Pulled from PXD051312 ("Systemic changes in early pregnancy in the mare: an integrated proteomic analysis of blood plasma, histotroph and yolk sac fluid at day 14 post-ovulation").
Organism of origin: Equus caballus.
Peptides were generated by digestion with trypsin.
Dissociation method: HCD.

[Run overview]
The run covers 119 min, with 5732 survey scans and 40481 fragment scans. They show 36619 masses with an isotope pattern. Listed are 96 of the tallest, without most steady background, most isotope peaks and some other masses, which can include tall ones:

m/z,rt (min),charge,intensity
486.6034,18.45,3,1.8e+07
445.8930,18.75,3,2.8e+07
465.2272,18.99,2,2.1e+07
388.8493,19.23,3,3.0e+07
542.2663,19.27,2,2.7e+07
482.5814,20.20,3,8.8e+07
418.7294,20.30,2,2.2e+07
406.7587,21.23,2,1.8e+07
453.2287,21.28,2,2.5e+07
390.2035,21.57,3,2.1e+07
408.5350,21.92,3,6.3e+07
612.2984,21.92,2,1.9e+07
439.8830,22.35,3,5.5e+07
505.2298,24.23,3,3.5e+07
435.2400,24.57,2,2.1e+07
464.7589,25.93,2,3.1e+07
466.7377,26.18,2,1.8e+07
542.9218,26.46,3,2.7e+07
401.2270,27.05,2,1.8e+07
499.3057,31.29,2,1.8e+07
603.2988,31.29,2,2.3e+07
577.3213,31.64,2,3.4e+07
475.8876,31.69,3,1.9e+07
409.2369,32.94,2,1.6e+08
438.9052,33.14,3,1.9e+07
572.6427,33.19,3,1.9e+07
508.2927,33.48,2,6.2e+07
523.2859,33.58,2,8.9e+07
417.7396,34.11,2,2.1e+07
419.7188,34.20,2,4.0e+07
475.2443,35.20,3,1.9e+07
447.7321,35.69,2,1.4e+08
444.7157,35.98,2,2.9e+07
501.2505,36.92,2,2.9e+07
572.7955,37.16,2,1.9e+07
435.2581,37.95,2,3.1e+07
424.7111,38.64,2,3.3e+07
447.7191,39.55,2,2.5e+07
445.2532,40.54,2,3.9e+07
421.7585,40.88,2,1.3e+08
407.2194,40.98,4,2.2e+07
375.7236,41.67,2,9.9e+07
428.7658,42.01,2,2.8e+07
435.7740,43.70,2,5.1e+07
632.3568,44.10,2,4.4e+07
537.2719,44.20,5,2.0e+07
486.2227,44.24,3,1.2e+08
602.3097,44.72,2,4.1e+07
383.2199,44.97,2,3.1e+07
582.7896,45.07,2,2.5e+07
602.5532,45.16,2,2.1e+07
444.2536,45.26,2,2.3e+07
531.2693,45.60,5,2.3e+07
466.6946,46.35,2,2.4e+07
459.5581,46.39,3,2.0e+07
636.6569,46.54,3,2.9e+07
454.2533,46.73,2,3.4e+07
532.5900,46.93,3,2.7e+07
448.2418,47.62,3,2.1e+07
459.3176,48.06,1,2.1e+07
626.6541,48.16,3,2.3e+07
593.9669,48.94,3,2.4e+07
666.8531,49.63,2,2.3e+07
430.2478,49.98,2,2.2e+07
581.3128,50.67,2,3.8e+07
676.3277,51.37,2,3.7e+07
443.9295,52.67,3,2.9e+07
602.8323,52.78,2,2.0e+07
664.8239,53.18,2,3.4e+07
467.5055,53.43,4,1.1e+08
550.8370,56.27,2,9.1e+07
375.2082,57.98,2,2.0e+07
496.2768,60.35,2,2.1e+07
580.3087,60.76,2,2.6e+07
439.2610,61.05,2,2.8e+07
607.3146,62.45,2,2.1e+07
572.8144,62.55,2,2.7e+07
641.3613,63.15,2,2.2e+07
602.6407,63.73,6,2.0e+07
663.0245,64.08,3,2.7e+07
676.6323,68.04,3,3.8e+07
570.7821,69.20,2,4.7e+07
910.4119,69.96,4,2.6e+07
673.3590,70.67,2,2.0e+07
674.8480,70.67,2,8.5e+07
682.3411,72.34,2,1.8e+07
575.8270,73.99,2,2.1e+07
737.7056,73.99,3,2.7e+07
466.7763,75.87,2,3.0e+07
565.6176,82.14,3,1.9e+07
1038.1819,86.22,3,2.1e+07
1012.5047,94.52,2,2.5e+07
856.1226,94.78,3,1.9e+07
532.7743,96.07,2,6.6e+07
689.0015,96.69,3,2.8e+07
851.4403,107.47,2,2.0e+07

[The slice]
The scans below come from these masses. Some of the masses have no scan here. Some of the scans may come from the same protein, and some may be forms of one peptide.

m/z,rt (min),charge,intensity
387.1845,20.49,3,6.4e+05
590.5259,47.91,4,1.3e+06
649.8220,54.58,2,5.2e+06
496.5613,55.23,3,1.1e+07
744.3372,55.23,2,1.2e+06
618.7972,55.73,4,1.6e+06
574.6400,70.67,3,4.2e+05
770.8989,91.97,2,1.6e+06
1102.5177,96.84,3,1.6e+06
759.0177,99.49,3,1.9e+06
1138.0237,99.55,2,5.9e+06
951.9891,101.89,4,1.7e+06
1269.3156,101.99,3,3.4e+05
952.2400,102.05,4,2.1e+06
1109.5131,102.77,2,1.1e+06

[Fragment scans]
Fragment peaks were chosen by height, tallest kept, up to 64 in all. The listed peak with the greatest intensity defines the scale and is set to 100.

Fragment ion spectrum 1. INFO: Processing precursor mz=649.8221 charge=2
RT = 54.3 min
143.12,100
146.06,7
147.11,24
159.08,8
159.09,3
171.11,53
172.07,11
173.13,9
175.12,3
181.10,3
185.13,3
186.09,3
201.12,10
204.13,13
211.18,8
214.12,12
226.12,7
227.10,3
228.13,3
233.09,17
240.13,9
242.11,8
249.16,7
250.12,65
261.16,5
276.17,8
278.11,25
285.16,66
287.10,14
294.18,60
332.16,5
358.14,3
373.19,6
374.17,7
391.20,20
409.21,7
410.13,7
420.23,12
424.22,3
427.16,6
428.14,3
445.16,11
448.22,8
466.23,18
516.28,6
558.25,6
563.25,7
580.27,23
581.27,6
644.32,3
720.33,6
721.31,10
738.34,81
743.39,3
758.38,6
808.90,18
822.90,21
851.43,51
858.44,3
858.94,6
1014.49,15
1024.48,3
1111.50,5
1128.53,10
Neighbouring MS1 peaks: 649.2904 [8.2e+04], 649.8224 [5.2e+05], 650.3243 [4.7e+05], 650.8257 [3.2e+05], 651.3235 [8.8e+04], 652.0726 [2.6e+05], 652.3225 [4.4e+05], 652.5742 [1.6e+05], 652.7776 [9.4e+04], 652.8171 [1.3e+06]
Ions assigned: 147.11 y1 +K, 294.18 y2 +F, 409.21 y3 +D, 466.23 y4 +G, 580.27 y5 +N, 738.34 y7 +SA, 851.43 y8 +L, 1014.49 y9 +Y, 1128.53 y10 +N, 171.11 b2 +AV, 285.16 b3 +N, 448.22 b4 +Y, 276.17 y2-H2O, 391.20 y3-H2O, 563.25 y5-NH3, 720.33 y7-H2O, 721.31 y7-NH3, 1111.50 y10-NH3, 143.12 a2, 420.23 a4, 159.08 int. SA, 172.07 int. NG, 173.13 int. LS-CO, 186.09 int. AN, 201.12 int. LS, 214.12 int. VN, 250.12 int. NY-CO, 278.11 int. NY, 287.10 int. NGD, 358.14 int. ANGD
Leading candidate: AVNYLSANGDFK
P(correct): 0.99

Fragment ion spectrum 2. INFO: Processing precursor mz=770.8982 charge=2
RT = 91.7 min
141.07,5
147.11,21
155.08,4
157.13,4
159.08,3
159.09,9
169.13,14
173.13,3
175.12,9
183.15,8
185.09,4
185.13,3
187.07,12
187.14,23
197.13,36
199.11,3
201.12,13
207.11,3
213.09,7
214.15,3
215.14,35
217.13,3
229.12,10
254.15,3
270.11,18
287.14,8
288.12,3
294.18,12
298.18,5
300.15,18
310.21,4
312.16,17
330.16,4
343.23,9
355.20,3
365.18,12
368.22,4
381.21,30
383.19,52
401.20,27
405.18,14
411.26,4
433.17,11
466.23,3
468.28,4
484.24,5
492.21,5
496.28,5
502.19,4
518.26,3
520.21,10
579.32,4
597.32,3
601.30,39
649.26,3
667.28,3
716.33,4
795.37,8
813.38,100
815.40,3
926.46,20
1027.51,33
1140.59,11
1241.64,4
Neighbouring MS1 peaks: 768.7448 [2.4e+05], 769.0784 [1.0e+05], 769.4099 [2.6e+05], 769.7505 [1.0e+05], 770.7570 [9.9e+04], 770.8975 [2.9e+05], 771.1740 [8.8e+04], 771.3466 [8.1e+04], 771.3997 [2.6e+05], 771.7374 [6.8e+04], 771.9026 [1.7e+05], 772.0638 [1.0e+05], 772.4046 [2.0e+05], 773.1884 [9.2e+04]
Ions assigned: 147.11 y1 +K, 294.18 y2 +F, 381.21 y3 +S, 601.30 y5 +GY, 716.33 y6 +D, 813.38 y7 +P, 926.46 y8 +L, 1027.51 y9 +T, 1140.59 y10 +I, 1241.64 y11 +T, 187.07 b2 +AD, 300.15 b3 +L, 401.20 b4 +T, 795.37 y7-H2O, 383.19 b4-H2O, 496.28 b5-H2O, 597.32 b6-H2O, 159.08 a2, 185.09 int. PD-CO, 187.14 int. LT-CO, 197.13 int. LT-H2O, 201.12 int. DL-CO, 213.09 int. PD, 215.14 int. LT, 229.12 int. DL, 270.11 int. PDG, 312.16 int. DLT-H2O, 330.16 int. DLT, 433.17 int. PDGY, 520.21 int. PDGYS
Leading candidate: ADLTITLPDGYSFK
P(correct): 0.99

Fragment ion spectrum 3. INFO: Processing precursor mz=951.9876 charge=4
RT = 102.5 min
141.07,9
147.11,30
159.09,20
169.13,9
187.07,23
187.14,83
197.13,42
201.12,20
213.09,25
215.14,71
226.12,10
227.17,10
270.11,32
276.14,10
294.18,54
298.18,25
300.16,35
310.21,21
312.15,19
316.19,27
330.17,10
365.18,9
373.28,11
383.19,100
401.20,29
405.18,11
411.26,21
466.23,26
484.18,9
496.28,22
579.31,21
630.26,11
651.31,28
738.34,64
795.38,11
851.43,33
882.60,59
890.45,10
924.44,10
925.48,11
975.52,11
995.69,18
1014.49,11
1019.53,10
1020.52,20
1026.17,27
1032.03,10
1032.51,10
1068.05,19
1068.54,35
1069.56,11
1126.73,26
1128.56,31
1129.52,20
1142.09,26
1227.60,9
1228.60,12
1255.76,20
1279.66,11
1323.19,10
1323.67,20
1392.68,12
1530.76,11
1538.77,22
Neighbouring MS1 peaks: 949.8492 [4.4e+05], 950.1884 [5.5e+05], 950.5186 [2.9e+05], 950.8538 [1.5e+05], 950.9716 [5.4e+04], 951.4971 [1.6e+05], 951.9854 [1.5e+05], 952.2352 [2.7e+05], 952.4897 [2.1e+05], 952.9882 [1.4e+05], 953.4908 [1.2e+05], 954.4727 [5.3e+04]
Against scan 2, this peptide measures about 2264.14 Da heavier. Shared peaks include that scan's b2, b3, b4, y1 and y2.
Ions assigned: 147.11 y1 +K, 294.18 y2 +F, 466.23 y4 +GD, 651.31 y6 +AN, 738.34 y7 +S, 851.43 y8 +L, 1014.49 y9 +Y, 1129.52 y10 +N(+0.98), 1068.54 y19²⁺, 1279.66 y22²⁺ +FKF, 187.07 b2 +AD, 300.16 b3 +L, 401.20 b4 +T, 383.19 b4-H2O, 496.28 b5-H2O, 270.11 int. PDG, 298.18 int. TIT-H2O, 316.19 int. TIT
Leading candidate: ADLTITLPDGYSFKFPNRLNLEAVN(+0.98)YLSANGDFK
P(correct): 0.60
Lower-ranked matches: ADLTITLPDGYSFKFPNRLNLEAVNYLSANGDFK via the M+1 peak (prob. 0.20); ADLTITLPDGYSFKFPN(+0.98)RLNLEAVNYLSANGDFK (prob. 0.05)
Deamidation and a 13C precursor both add about 1 Da.

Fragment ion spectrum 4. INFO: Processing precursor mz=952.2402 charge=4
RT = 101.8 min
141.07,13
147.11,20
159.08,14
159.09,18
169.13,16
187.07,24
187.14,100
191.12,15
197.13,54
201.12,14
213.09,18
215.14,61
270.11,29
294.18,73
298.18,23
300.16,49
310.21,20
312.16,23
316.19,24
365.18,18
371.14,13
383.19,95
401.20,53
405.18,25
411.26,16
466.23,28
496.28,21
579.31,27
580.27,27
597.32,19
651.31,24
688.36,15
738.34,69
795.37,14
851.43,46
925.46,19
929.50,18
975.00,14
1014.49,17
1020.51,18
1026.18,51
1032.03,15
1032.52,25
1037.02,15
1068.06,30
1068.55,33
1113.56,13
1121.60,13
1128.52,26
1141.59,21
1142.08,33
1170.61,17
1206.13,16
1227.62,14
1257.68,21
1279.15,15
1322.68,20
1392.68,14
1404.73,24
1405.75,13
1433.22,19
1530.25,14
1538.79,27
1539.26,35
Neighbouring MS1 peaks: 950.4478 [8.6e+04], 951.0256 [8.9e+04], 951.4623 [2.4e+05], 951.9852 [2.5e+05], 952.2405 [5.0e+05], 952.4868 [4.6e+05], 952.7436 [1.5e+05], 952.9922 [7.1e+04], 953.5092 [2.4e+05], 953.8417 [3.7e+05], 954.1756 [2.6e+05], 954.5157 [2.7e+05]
Ions assigned: 147.11 y1 +K, 294.18 y2 +F, 466.23 y4 +GD, 580.27 y5 +N, 651.31 y6 +A, 738.34 y7 +S, 851.43 y8 +L, 1014.49 y9 +Y, 1128.52 y10 +N, 1068.06 y19²⁺, 1141.59 y20²⁺ +F, 1279.15 y22²⁺ +FK, 1322.68 y23²⁺ +S, 1026.18 y27³⁺, 187.07 b2 +AD, 300.16 b3 +L, 401.20 b4 +T, 1530.25 y27-NH3²⁺, 383.19 b4-H2O, 496.28 b5-H2O, 597.32 b6-H2O, 159.08 a2, 187.14 int. LT-CO, 197.13 int. LT-H2O, 201.12 int. LS, 213.09 int. PD, 215.14 int. LT, 270.11 int. PDG, 298.18 int. TIT-H2O, 316.19 int. TIT, 1142.08 y20²⁺ M+1
Leading candidate: ADLTITLPDGYSFKFPNRLNLEAVNYLSANGDFK via the M+2 peak
P(correct): 0.95

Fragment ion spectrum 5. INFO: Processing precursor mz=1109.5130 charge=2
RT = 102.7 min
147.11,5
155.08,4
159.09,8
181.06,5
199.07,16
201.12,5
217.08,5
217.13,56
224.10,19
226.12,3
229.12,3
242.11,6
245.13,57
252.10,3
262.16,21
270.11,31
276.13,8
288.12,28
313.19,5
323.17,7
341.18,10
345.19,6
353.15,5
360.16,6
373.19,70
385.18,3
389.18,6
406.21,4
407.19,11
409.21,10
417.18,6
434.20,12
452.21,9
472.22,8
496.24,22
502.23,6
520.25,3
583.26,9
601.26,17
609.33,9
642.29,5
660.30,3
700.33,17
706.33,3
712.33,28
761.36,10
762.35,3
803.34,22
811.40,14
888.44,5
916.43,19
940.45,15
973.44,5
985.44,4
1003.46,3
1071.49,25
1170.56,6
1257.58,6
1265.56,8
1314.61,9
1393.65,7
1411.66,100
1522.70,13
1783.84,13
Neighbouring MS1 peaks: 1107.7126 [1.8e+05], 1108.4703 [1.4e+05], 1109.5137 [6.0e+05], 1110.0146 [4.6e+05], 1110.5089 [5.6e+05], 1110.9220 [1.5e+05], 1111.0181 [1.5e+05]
Ions assigned: 147.11 y1 +K, 496.24 y4 +SFD, 609.33 y5 +I, 712.33 y6 +C, 811.40 y7 +V, 940.45 y8 +E, 1071.49 y9 +M, 1170.56 y10 +V, 1257.58 y11 +S, 1314.61 y12 +G, 1411.66 y13 +P, 706.33 y13²⁺, 1783.84 y16 +PFQ, 217.08 b2 +ES, 288.12 b3 +A, 1393.65 y13-H2O, 1522.70 y14-NH3, 761.36 y14-H2O²⁺, 199.07 b2-H2O, 270.11 b3-H2O, 417.18 b4-H2O, 155.08 int. PG, 201.12 int. IS, 217.13 int. FP-CO, 224.10 int. PGS-H2O, 226.12 int. QP, 229.12 int. EV, 242.11 int. PGS, 245.13 int. FP, 276.13 int. FQ, 341.18 int. PGSV, 360.16 int. VME, 373.19 int. PFQ, 472.22 int. PGSVM, 520.25 int. FPFQ, 601.26 int. PGSVME
Leading candidate: ESAFPFQPGSVMEVCISFDK
P(correct): 0.99

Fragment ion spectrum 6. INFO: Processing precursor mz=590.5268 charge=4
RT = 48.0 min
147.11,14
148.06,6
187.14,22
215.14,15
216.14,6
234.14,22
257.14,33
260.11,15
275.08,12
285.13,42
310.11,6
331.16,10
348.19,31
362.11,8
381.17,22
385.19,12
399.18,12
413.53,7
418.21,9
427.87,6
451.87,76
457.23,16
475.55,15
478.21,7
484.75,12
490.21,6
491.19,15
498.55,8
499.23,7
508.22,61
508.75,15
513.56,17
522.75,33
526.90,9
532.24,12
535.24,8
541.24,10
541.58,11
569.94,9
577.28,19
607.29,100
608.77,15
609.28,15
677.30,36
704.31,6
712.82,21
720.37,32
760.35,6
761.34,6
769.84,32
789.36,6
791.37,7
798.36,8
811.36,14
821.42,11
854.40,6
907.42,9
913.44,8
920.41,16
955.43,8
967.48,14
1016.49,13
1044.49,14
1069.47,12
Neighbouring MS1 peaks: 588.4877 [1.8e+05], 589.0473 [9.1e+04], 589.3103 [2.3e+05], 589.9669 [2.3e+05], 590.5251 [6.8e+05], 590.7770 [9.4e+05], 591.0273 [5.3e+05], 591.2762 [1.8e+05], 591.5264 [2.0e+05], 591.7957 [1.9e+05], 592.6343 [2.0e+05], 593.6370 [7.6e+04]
Ions assigned: 147.11 y1 +K, 234.14 y2 +S, 348.19 y3 +N, 508.22 y4 +C(+57.02), 607.29 y5 +V, 720.37 y6 +I, 821.42 y7 +T, 285.13 b2 +HF, 399.18 b3 +N, 913.44 b7, 457.23 b7²⁺, 1044.49 b8 +M, 522.75 b8²⁺, 413.53 b10³⁺ +HG, 677.30 b11²⁺ +D, 451.87 b11³⁺, 712.82 b12²⁺ +A, 475.55 b12³⁺, 769.84 b13²⁺ +N, 513.56 b13³⁺, 216.14 y2-H2O, 331.16 y3-NH3, 490.21 y4-H2O, 491.19 y4-NH3, 381.17 b3-H2O, 811.36 b14-H2O²⁺, 257.14 a2, 1016.49 a8, 187.14 int. TI-CO, 215.14 int. TI, 260.11 int. VC(+57.02), 275.08 int. C(+57.02)N, 310.11 int. HGD, 362.11 int. C(+57.02)NS
Leading candidate: HFNPRFNMHGDANTIVC(+57.02)NSK
P(correct): 0.99

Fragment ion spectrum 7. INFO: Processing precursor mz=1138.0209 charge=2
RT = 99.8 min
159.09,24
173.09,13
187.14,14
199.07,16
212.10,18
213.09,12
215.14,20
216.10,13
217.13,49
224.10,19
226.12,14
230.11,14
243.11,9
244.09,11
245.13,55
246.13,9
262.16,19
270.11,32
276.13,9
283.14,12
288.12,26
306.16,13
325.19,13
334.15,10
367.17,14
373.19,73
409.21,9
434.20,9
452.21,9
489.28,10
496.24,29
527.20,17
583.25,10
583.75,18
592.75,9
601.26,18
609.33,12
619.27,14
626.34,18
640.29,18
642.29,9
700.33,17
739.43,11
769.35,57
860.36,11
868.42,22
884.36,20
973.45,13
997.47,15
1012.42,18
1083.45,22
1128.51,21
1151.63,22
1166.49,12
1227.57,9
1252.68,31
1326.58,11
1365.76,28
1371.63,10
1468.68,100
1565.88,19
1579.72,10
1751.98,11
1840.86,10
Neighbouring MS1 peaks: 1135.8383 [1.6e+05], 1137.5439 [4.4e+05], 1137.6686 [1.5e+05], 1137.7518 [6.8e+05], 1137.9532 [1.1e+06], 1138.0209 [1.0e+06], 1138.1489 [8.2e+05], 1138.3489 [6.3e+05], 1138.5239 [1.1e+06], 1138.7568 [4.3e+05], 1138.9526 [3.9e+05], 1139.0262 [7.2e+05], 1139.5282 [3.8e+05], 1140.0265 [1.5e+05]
Relative to scan 5, the neutral mass is about 57.02 Da heavier. Recurring here: that scan's b3, y4 and y5. Shifted by that mass: scan 5's y6 to 769.35, y7 to 868.42, y8 to 997.47, y9 to 1128.51, y10 to 1227.57.
Ions assigned: 496.24 y4, 609.33 y5 +I, 769.35 y6 +C(+57.02), 868.42 y7 +V, 997.47 y8 +E, 1128.51 y9 +M, 1227.57 y10 +V, 1371.63 y12 +GS, 1468.68 y13 +P, 1840.86 y16 +PFQ, 288.12 b3 +ESA, 1579.72 y14-NH3, 199.07 b2-H2O, 270.11 b3-H2O, 283.14 int. QPG, 373.19 int. PFQ, 601.26 int. PGSVME
Leading candidate: ESAFPFQPGSVMEVC(+57.02)ISFDK
P(correct): 0.99

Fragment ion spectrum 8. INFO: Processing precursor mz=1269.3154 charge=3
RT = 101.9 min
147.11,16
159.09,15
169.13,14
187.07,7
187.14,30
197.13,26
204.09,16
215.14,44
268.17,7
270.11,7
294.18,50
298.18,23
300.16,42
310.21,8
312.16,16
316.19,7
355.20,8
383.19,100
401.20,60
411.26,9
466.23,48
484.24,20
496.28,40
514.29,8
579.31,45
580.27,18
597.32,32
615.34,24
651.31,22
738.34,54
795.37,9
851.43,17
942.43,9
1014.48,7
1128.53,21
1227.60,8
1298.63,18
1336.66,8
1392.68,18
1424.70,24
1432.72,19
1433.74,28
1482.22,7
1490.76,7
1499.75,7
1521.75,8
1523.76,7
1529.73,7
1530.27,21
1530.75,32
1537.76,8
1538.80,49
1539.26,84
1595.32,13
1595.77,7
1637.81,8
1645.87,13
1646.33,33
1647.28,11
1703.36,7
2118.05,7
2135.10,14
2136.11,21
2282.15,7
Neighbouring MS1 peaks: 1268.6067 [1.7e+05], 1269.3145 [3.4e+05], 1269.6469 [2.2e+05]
Ions assigned: 147.11 y1 +K, 294.18 y2 +F, 466.23 y4 +GD, 580.27 y5 +N, 651.31 y6 +A, 738.34 y7 +S, 851.43 y8 +L, 1014.48 y9 +Y, 1128.53 y10 +N, 1227.60 y11 +V, 1298.63 y12 +A, 2135.10 y19, 2282.15 y20 +F, 1432.72 y25²⁺, 1595.32 y28²⁺ +LPD, 187.07 b2 +AD, 300.16 b3 +L, 401.20 b4 +T, 514.29 b5 +I, 615.34 b6 +T, 2118.05 y19-NH3, 383.19 b4-H2O, 496.28 b5-H2O, 597.32 b6-H2O, 187.14 int. LT-CO, 197.13 int. LT-H2O, 215.14 int. LT, 270.11 int. PDG, 298.18 int. TIT-H2O, 316.19 int. TIT, 2136.11 y19 M+1
Leading candidate: ADLTITLPDGYSFKFPNRLNLEAVNYLSANGDFK via the M+2 peak
P(correct): 0.98

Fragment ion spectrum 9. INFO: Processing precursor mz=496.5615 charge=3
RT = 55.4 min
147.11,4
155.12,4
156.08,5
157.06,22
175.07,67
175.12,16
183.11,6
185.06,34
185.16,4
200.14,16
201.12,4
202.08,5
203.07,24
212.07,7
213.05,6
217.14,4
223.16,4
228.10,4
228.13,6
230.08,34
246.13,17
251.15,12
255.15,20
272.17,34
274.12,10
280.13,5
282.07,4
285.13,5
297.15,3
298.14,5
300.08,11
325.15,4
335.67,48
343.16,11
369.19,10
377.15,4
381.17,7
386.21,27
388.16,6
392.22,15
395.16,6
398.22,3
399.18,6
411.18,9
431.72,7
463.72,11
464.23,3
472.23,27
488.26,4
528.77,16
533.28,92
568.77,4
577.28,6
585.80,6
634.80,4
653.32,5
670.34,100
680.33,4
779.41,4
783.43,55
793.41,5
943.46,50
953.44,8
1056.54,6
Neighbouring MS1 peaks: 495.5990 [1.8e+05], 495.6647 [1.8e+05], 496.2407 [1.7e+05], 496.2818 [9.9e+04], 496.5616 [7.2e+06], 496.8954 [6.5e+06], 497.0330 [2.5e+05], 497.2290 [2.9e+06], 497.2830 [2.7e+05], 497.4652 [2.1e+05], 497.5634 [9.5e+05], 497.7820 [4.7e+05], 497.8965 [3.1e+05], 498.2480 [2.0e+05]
Ions assigned: 175.12 y1 +R, 272.17 y2 +P, 386.21 y3 +N, 533.28 y4 +F, 670.34 y5 +H, 335.67 y5²⁺, 783.43 y6 +L, 392.22 y6²⁺, 943.46 y7 +C(+57.02), 472.23 y7²⁺, 1056.54 y8 +L, 528.77 y8²⁺, 585.80 y9²⁺ +N, 203.07 b2 +DS, 255.15 y2-NH3, 369.19 y3-NH3, 653.32 y5-NH3, 463.72 y7-NH3²⁺, 577.28 y9-NH3²⁺, 634.80 y10-NH3²⁺, 185.06 b2-H2O, 300.08 b3-H2O, 175.07 a2, 200.14 int. NL-CO, 202.08 int. DN-CO, 223.16 int. LH-CO, 228.13 int. NL, 230.08 int. DN, 246.13 int. LC(+57.02)-CO, 251.15 int. LH, 274.12 int. LC(+57.02), 285.13 int. HF, 343.16 int. DNL, 388.16 int. NLC(+57.02), 398.22 int. LHF, 399.18 int. HFN, 411.18 int. C(+57.02)LH
Leading candidate: DSDNLC(+57.02)LHFNPR
P(correct): 0.99

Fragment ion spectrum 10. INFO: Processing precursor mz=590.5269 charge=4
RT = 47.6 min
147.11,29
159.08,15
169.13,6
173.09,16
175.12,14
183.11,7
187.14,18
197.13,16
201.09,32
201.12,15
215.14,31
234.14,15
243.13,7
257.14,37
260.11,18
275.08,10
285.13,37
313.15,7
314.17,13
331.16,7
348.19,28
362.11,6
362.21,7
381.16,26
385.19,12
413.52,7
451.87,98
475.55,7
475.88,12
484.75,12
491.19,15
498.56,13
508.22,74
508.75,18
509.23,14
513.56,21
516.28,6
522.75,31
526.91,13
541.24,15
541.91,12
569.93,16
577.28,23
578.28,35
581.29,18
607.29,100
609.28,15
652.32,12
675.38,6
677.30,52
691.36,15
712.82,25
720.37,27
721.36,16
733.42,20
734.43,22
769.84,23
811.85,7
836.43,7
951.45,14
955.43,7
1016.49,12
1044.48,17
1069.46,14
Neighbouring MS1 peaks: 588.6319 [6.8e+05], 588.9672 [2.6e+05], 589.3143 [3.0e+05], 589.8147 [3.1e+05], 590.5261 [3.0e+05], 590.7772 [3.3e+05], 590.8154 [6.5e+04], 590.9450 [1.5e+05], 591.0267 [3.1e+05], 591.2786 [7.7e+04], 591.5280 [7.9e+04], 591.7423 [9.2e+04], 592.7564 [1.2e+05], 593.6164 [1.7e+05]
Same precursor as scan 6 and at about the same time. Shared peaks include scan 6's b13²⁺, b13³⁺, y1, y2, y3, y4, y5 and y6.
Ions assigned: 147.11 y1 +K, 234.14 y2 +S, 348.19 y3 +N, 508.22 y4 +C(+57.02), 607.29 y5 +V, 720.37 y6 +I, 285.13 b2 +HF, 1044.48 b8, 522.75 b8²⁺, 413.52 b10³⁺ +HG, 677.30 b11²⁺ +D, 451.87 b11³⁺, 712.82 b12²⁺ +A, 475.55 b12³⁺, 769.84 b13²⁺ +N, 513.56 b13³⁺, 331.16 y3-NH3, 491.19 y4-NH3, 381.16 b3-H2O, 811.85 b14-NH3²⁺, 257.14 a2, 1016.49 a8, 187.14 int. TI-CO, 197.13 int. TI-H2O, 215.14 int. TI, 260.11 int. VC(+57.02), 275.08 int. C(+57.02)N, 362.11 int. C(+57.02)NS, 475.88 b12³⁺ M+1
Leading candidate: HFNPRFNMHGDANTIVC(+57.02)NSK
P(correct): 0.99

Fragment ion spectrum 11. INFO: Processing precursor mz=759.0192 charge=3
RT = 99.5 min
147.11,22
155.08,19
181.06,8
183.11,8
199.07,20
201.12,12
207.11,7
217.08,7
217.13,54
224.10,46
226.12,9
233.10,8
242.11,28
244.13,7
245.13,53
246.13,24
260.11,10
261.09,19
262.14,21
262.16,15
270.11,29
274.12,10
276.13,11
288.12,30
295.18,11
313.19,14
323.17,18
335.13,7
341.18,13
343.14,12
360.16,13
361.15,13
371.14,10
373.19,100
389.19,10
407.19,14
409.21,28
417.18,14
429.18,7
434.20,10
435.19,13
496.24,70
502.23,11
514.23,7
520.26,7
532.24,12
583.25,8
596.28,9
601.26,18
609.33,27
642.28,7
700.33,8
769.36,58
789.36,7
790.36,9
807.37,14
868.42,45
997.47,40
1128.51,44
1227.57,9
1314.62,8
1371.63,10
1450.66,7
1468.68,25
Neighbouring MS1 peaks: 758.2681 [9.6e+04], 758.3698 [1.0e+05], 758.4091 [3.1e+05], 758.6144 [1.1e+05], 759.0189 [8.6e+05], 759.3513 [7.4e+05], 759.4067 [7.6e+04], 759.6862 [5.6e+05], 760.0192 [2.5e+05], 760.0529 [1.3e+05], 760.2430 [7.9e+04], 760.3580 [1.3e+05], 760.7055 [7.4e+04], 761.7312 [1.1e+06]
The same neutral mass as scan 7, at another charge and at about the same time. Recurring here: scan 7's y5, y6, y7, y8, y9, y10, y12 and y13.
Ions assigned: 147.11 y1 +K, 262.14 y2 +D, 409.21 y3 +F, 496.24 y4 +S, 609.33 y5 +I, 769.36 y6 +C(+57.02), 868.42 y7 +V, 997.47 y8 +E, 1128.51 y9 +M, 1227.57 y10 +V, 1371.63 y12 +GS, 1468.68 y13 +P, 217.08 b2 +ES, 288.12 b3 +A, 435.19 b4 +F, 532.24 b5 +P, 807.37 b7 +FQ, 244.13 y2-H2O, 1450.66 y13-H2O, 790.36 y14-NH3²⁺, 199.07 b2-H2O, 270.11 b3-H2O, 417.18 b4-H2O, 514.23 b5-H2O, 789.36 b7-H2O, 407.19 a4, 155.08 int. PG, 183.11 int. IS-H2O, 201.12 int. IS, 217.13 int. FP-CO, 224.10 int. PGS-H2O, 226.12 int. QP, 233.10 int. ME-CO, 242.11 int. PGS, 245.13 int. FP, 246.13 int. C(+57.02)I-CO, 260.11 int. VC(+57.02), 261.09 int. ME, 274.12 int. C(+57.02)I, 276.13 int. FQ, 341.18 int. PGSV, 343.14 int. C(+57.02)IS-H2O, 360.16 int. VME, 361.15 int. C(+57.02)IS, 373.19 int. PFQ, 502.23 int. EVC(+57.02)I, 520.26 int. FPFQ, 601.26 int. PGSVME
Leading candidate: ESAFPFQPGSVMEVC(+57.02)ISFDK
P(correct): 0.99

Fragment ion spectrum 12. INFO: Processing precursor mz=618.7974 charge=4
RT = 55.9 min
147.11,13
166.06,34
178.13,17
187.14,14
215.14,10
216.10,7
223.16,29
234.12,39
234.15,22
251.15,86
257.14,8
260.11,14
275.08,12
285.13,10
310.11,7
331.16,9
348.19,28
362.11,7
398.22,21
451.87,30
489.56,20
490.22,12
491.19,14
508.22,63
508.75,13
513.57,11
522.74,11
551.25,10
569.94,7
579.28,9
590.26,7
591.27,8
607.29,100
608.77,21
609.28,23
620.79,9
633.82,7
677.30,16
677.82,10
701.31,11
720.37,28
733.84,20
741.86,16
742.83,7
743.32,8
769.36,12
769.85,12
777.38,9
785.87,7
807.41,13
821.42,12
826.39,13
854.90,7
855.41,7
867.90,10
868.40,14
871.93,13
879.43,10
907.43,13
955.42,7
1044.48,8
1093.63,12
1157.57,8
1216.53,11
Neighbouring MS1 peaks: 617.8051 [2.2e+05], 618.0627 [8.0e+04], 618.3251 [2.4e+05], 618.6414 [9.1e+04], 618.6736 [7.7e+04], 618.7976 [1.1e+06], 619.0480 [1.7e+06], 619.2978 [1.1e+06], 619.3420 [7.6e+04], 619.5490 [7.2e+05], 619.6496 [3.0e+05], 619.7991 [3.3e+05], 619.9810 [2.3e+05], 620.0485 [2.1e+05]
Compared with scan 10, the neutral mass is about 113.08 Da heavier. Recurring here: scan 10's y1, y2, y3, y4, y5 and y6. Moved by the same mass, divided by the ion's charge: that scan's b2 to 398.22 (b3 here), b8 to 1157.57 (b9 here), b11²⁺ to 733.84 (b12²⁺ here), b11³⁺ to 489.56 (b12³⁺ here), b12²⁺ to 769.36 (b13²⁺ here).
Ions assigned: 147.11 y1 +K, 234.15 y2 +S, 348.19 y3 +N, 508.22 y4 +C(+57.02), 607.29 y5 +V, 720.37 y6 +I, 821.42 y7 +T, 251.15 b2 +LH, 398.22 b3 +F, 1157.57 b9, 733.84 b12²⁺ +HGD, 489.56 b12³⁺, 769.36 b13²⁺ +A, 826.39 b14²⁺ +N, 551.25 b14³⁺, 331.16 y3-NH3, 590.26 y5-NH3, 867.90 b15-H2O²⁺, 223.16 a2, 187.14 int. TI-CO, 215.14 int. TI, 216.10 int. NT, 257.14 int. HF-CO, 260.11 int. VC(+57.02), 275.08 int. C(+57.02)N, 285.13 int. HF, 310.11 int. HGD, 362.11 int. C(+57.02)NS, 868.40 b15-H2O²⁺ M+1
Leading candidate: LHFNPRFNMHGDANTIVC(+57.02)NSK
P(correct): 0.99

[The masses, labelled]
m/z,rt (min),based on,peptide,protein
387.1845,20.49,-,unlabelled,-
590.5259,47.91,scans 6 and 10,HFNPRFNMHGDANTIVC(+57.02)NSK,Galectin (A0A9L0RP68)
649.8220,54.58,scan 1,AVNYLSANGDFK,Galectin (A0A9L0RP68)
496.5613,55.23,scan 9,DSDNLC(+57.02)LHFNPR,Galectin (A0A9L0RP68)
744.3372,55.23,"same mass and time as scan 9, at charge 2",DSDNLC(+57.02)LHFNPR,Galectin (A0A9L0RP68)
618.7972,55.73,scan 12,LHFNPRFNMHGDANTIVC(+57.02)NSK,Galectin (A0A9L0RP68)
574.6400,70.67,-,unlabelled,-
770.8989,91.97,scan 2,ADLTITLPDGYSFK,Galectin (A0A9L0RP68)
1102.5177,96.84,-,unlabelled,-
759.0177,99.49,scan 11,ESAFPFQPGSVMEVC(+57.02)ISFDK,Galectin (A0A9L0RP68)
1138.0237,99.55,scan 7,ESAFPFQPGSVMEVC(+57.02)ISFDK,Galectin (A0A9L0RP68)
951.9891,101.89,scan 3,ADLTITLPDGYSFKFPNRLNLEAVN(+0.98)YLSANGDFK (uncertain),Galectin (A0A9L0RP68)
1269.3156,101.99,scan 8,ADLTITLPDGYSFKFPNRLNLEAVNYLSANGDFK via the M+2 peak,Galectin (A0A9L0RP68)
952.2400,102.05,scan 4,ADLTITLPDGYSFKFPNRLNLEAVNYLSANGDFK via the M+2 peak,Galectin (A0A9L0RP68)
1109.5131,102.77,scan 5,ESAFPFQPGSVMEVCISFDK,Galectin (A0A9L0RP68)

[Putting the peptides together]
- Scans 1, 2, 3, 4, 5, 6, 7, 8, 9, 10, 11 and 12: 7 peptides of Galectin (A0A9L0RP68). These scans cover residues 38-64 and 75-128 of its 149 residues.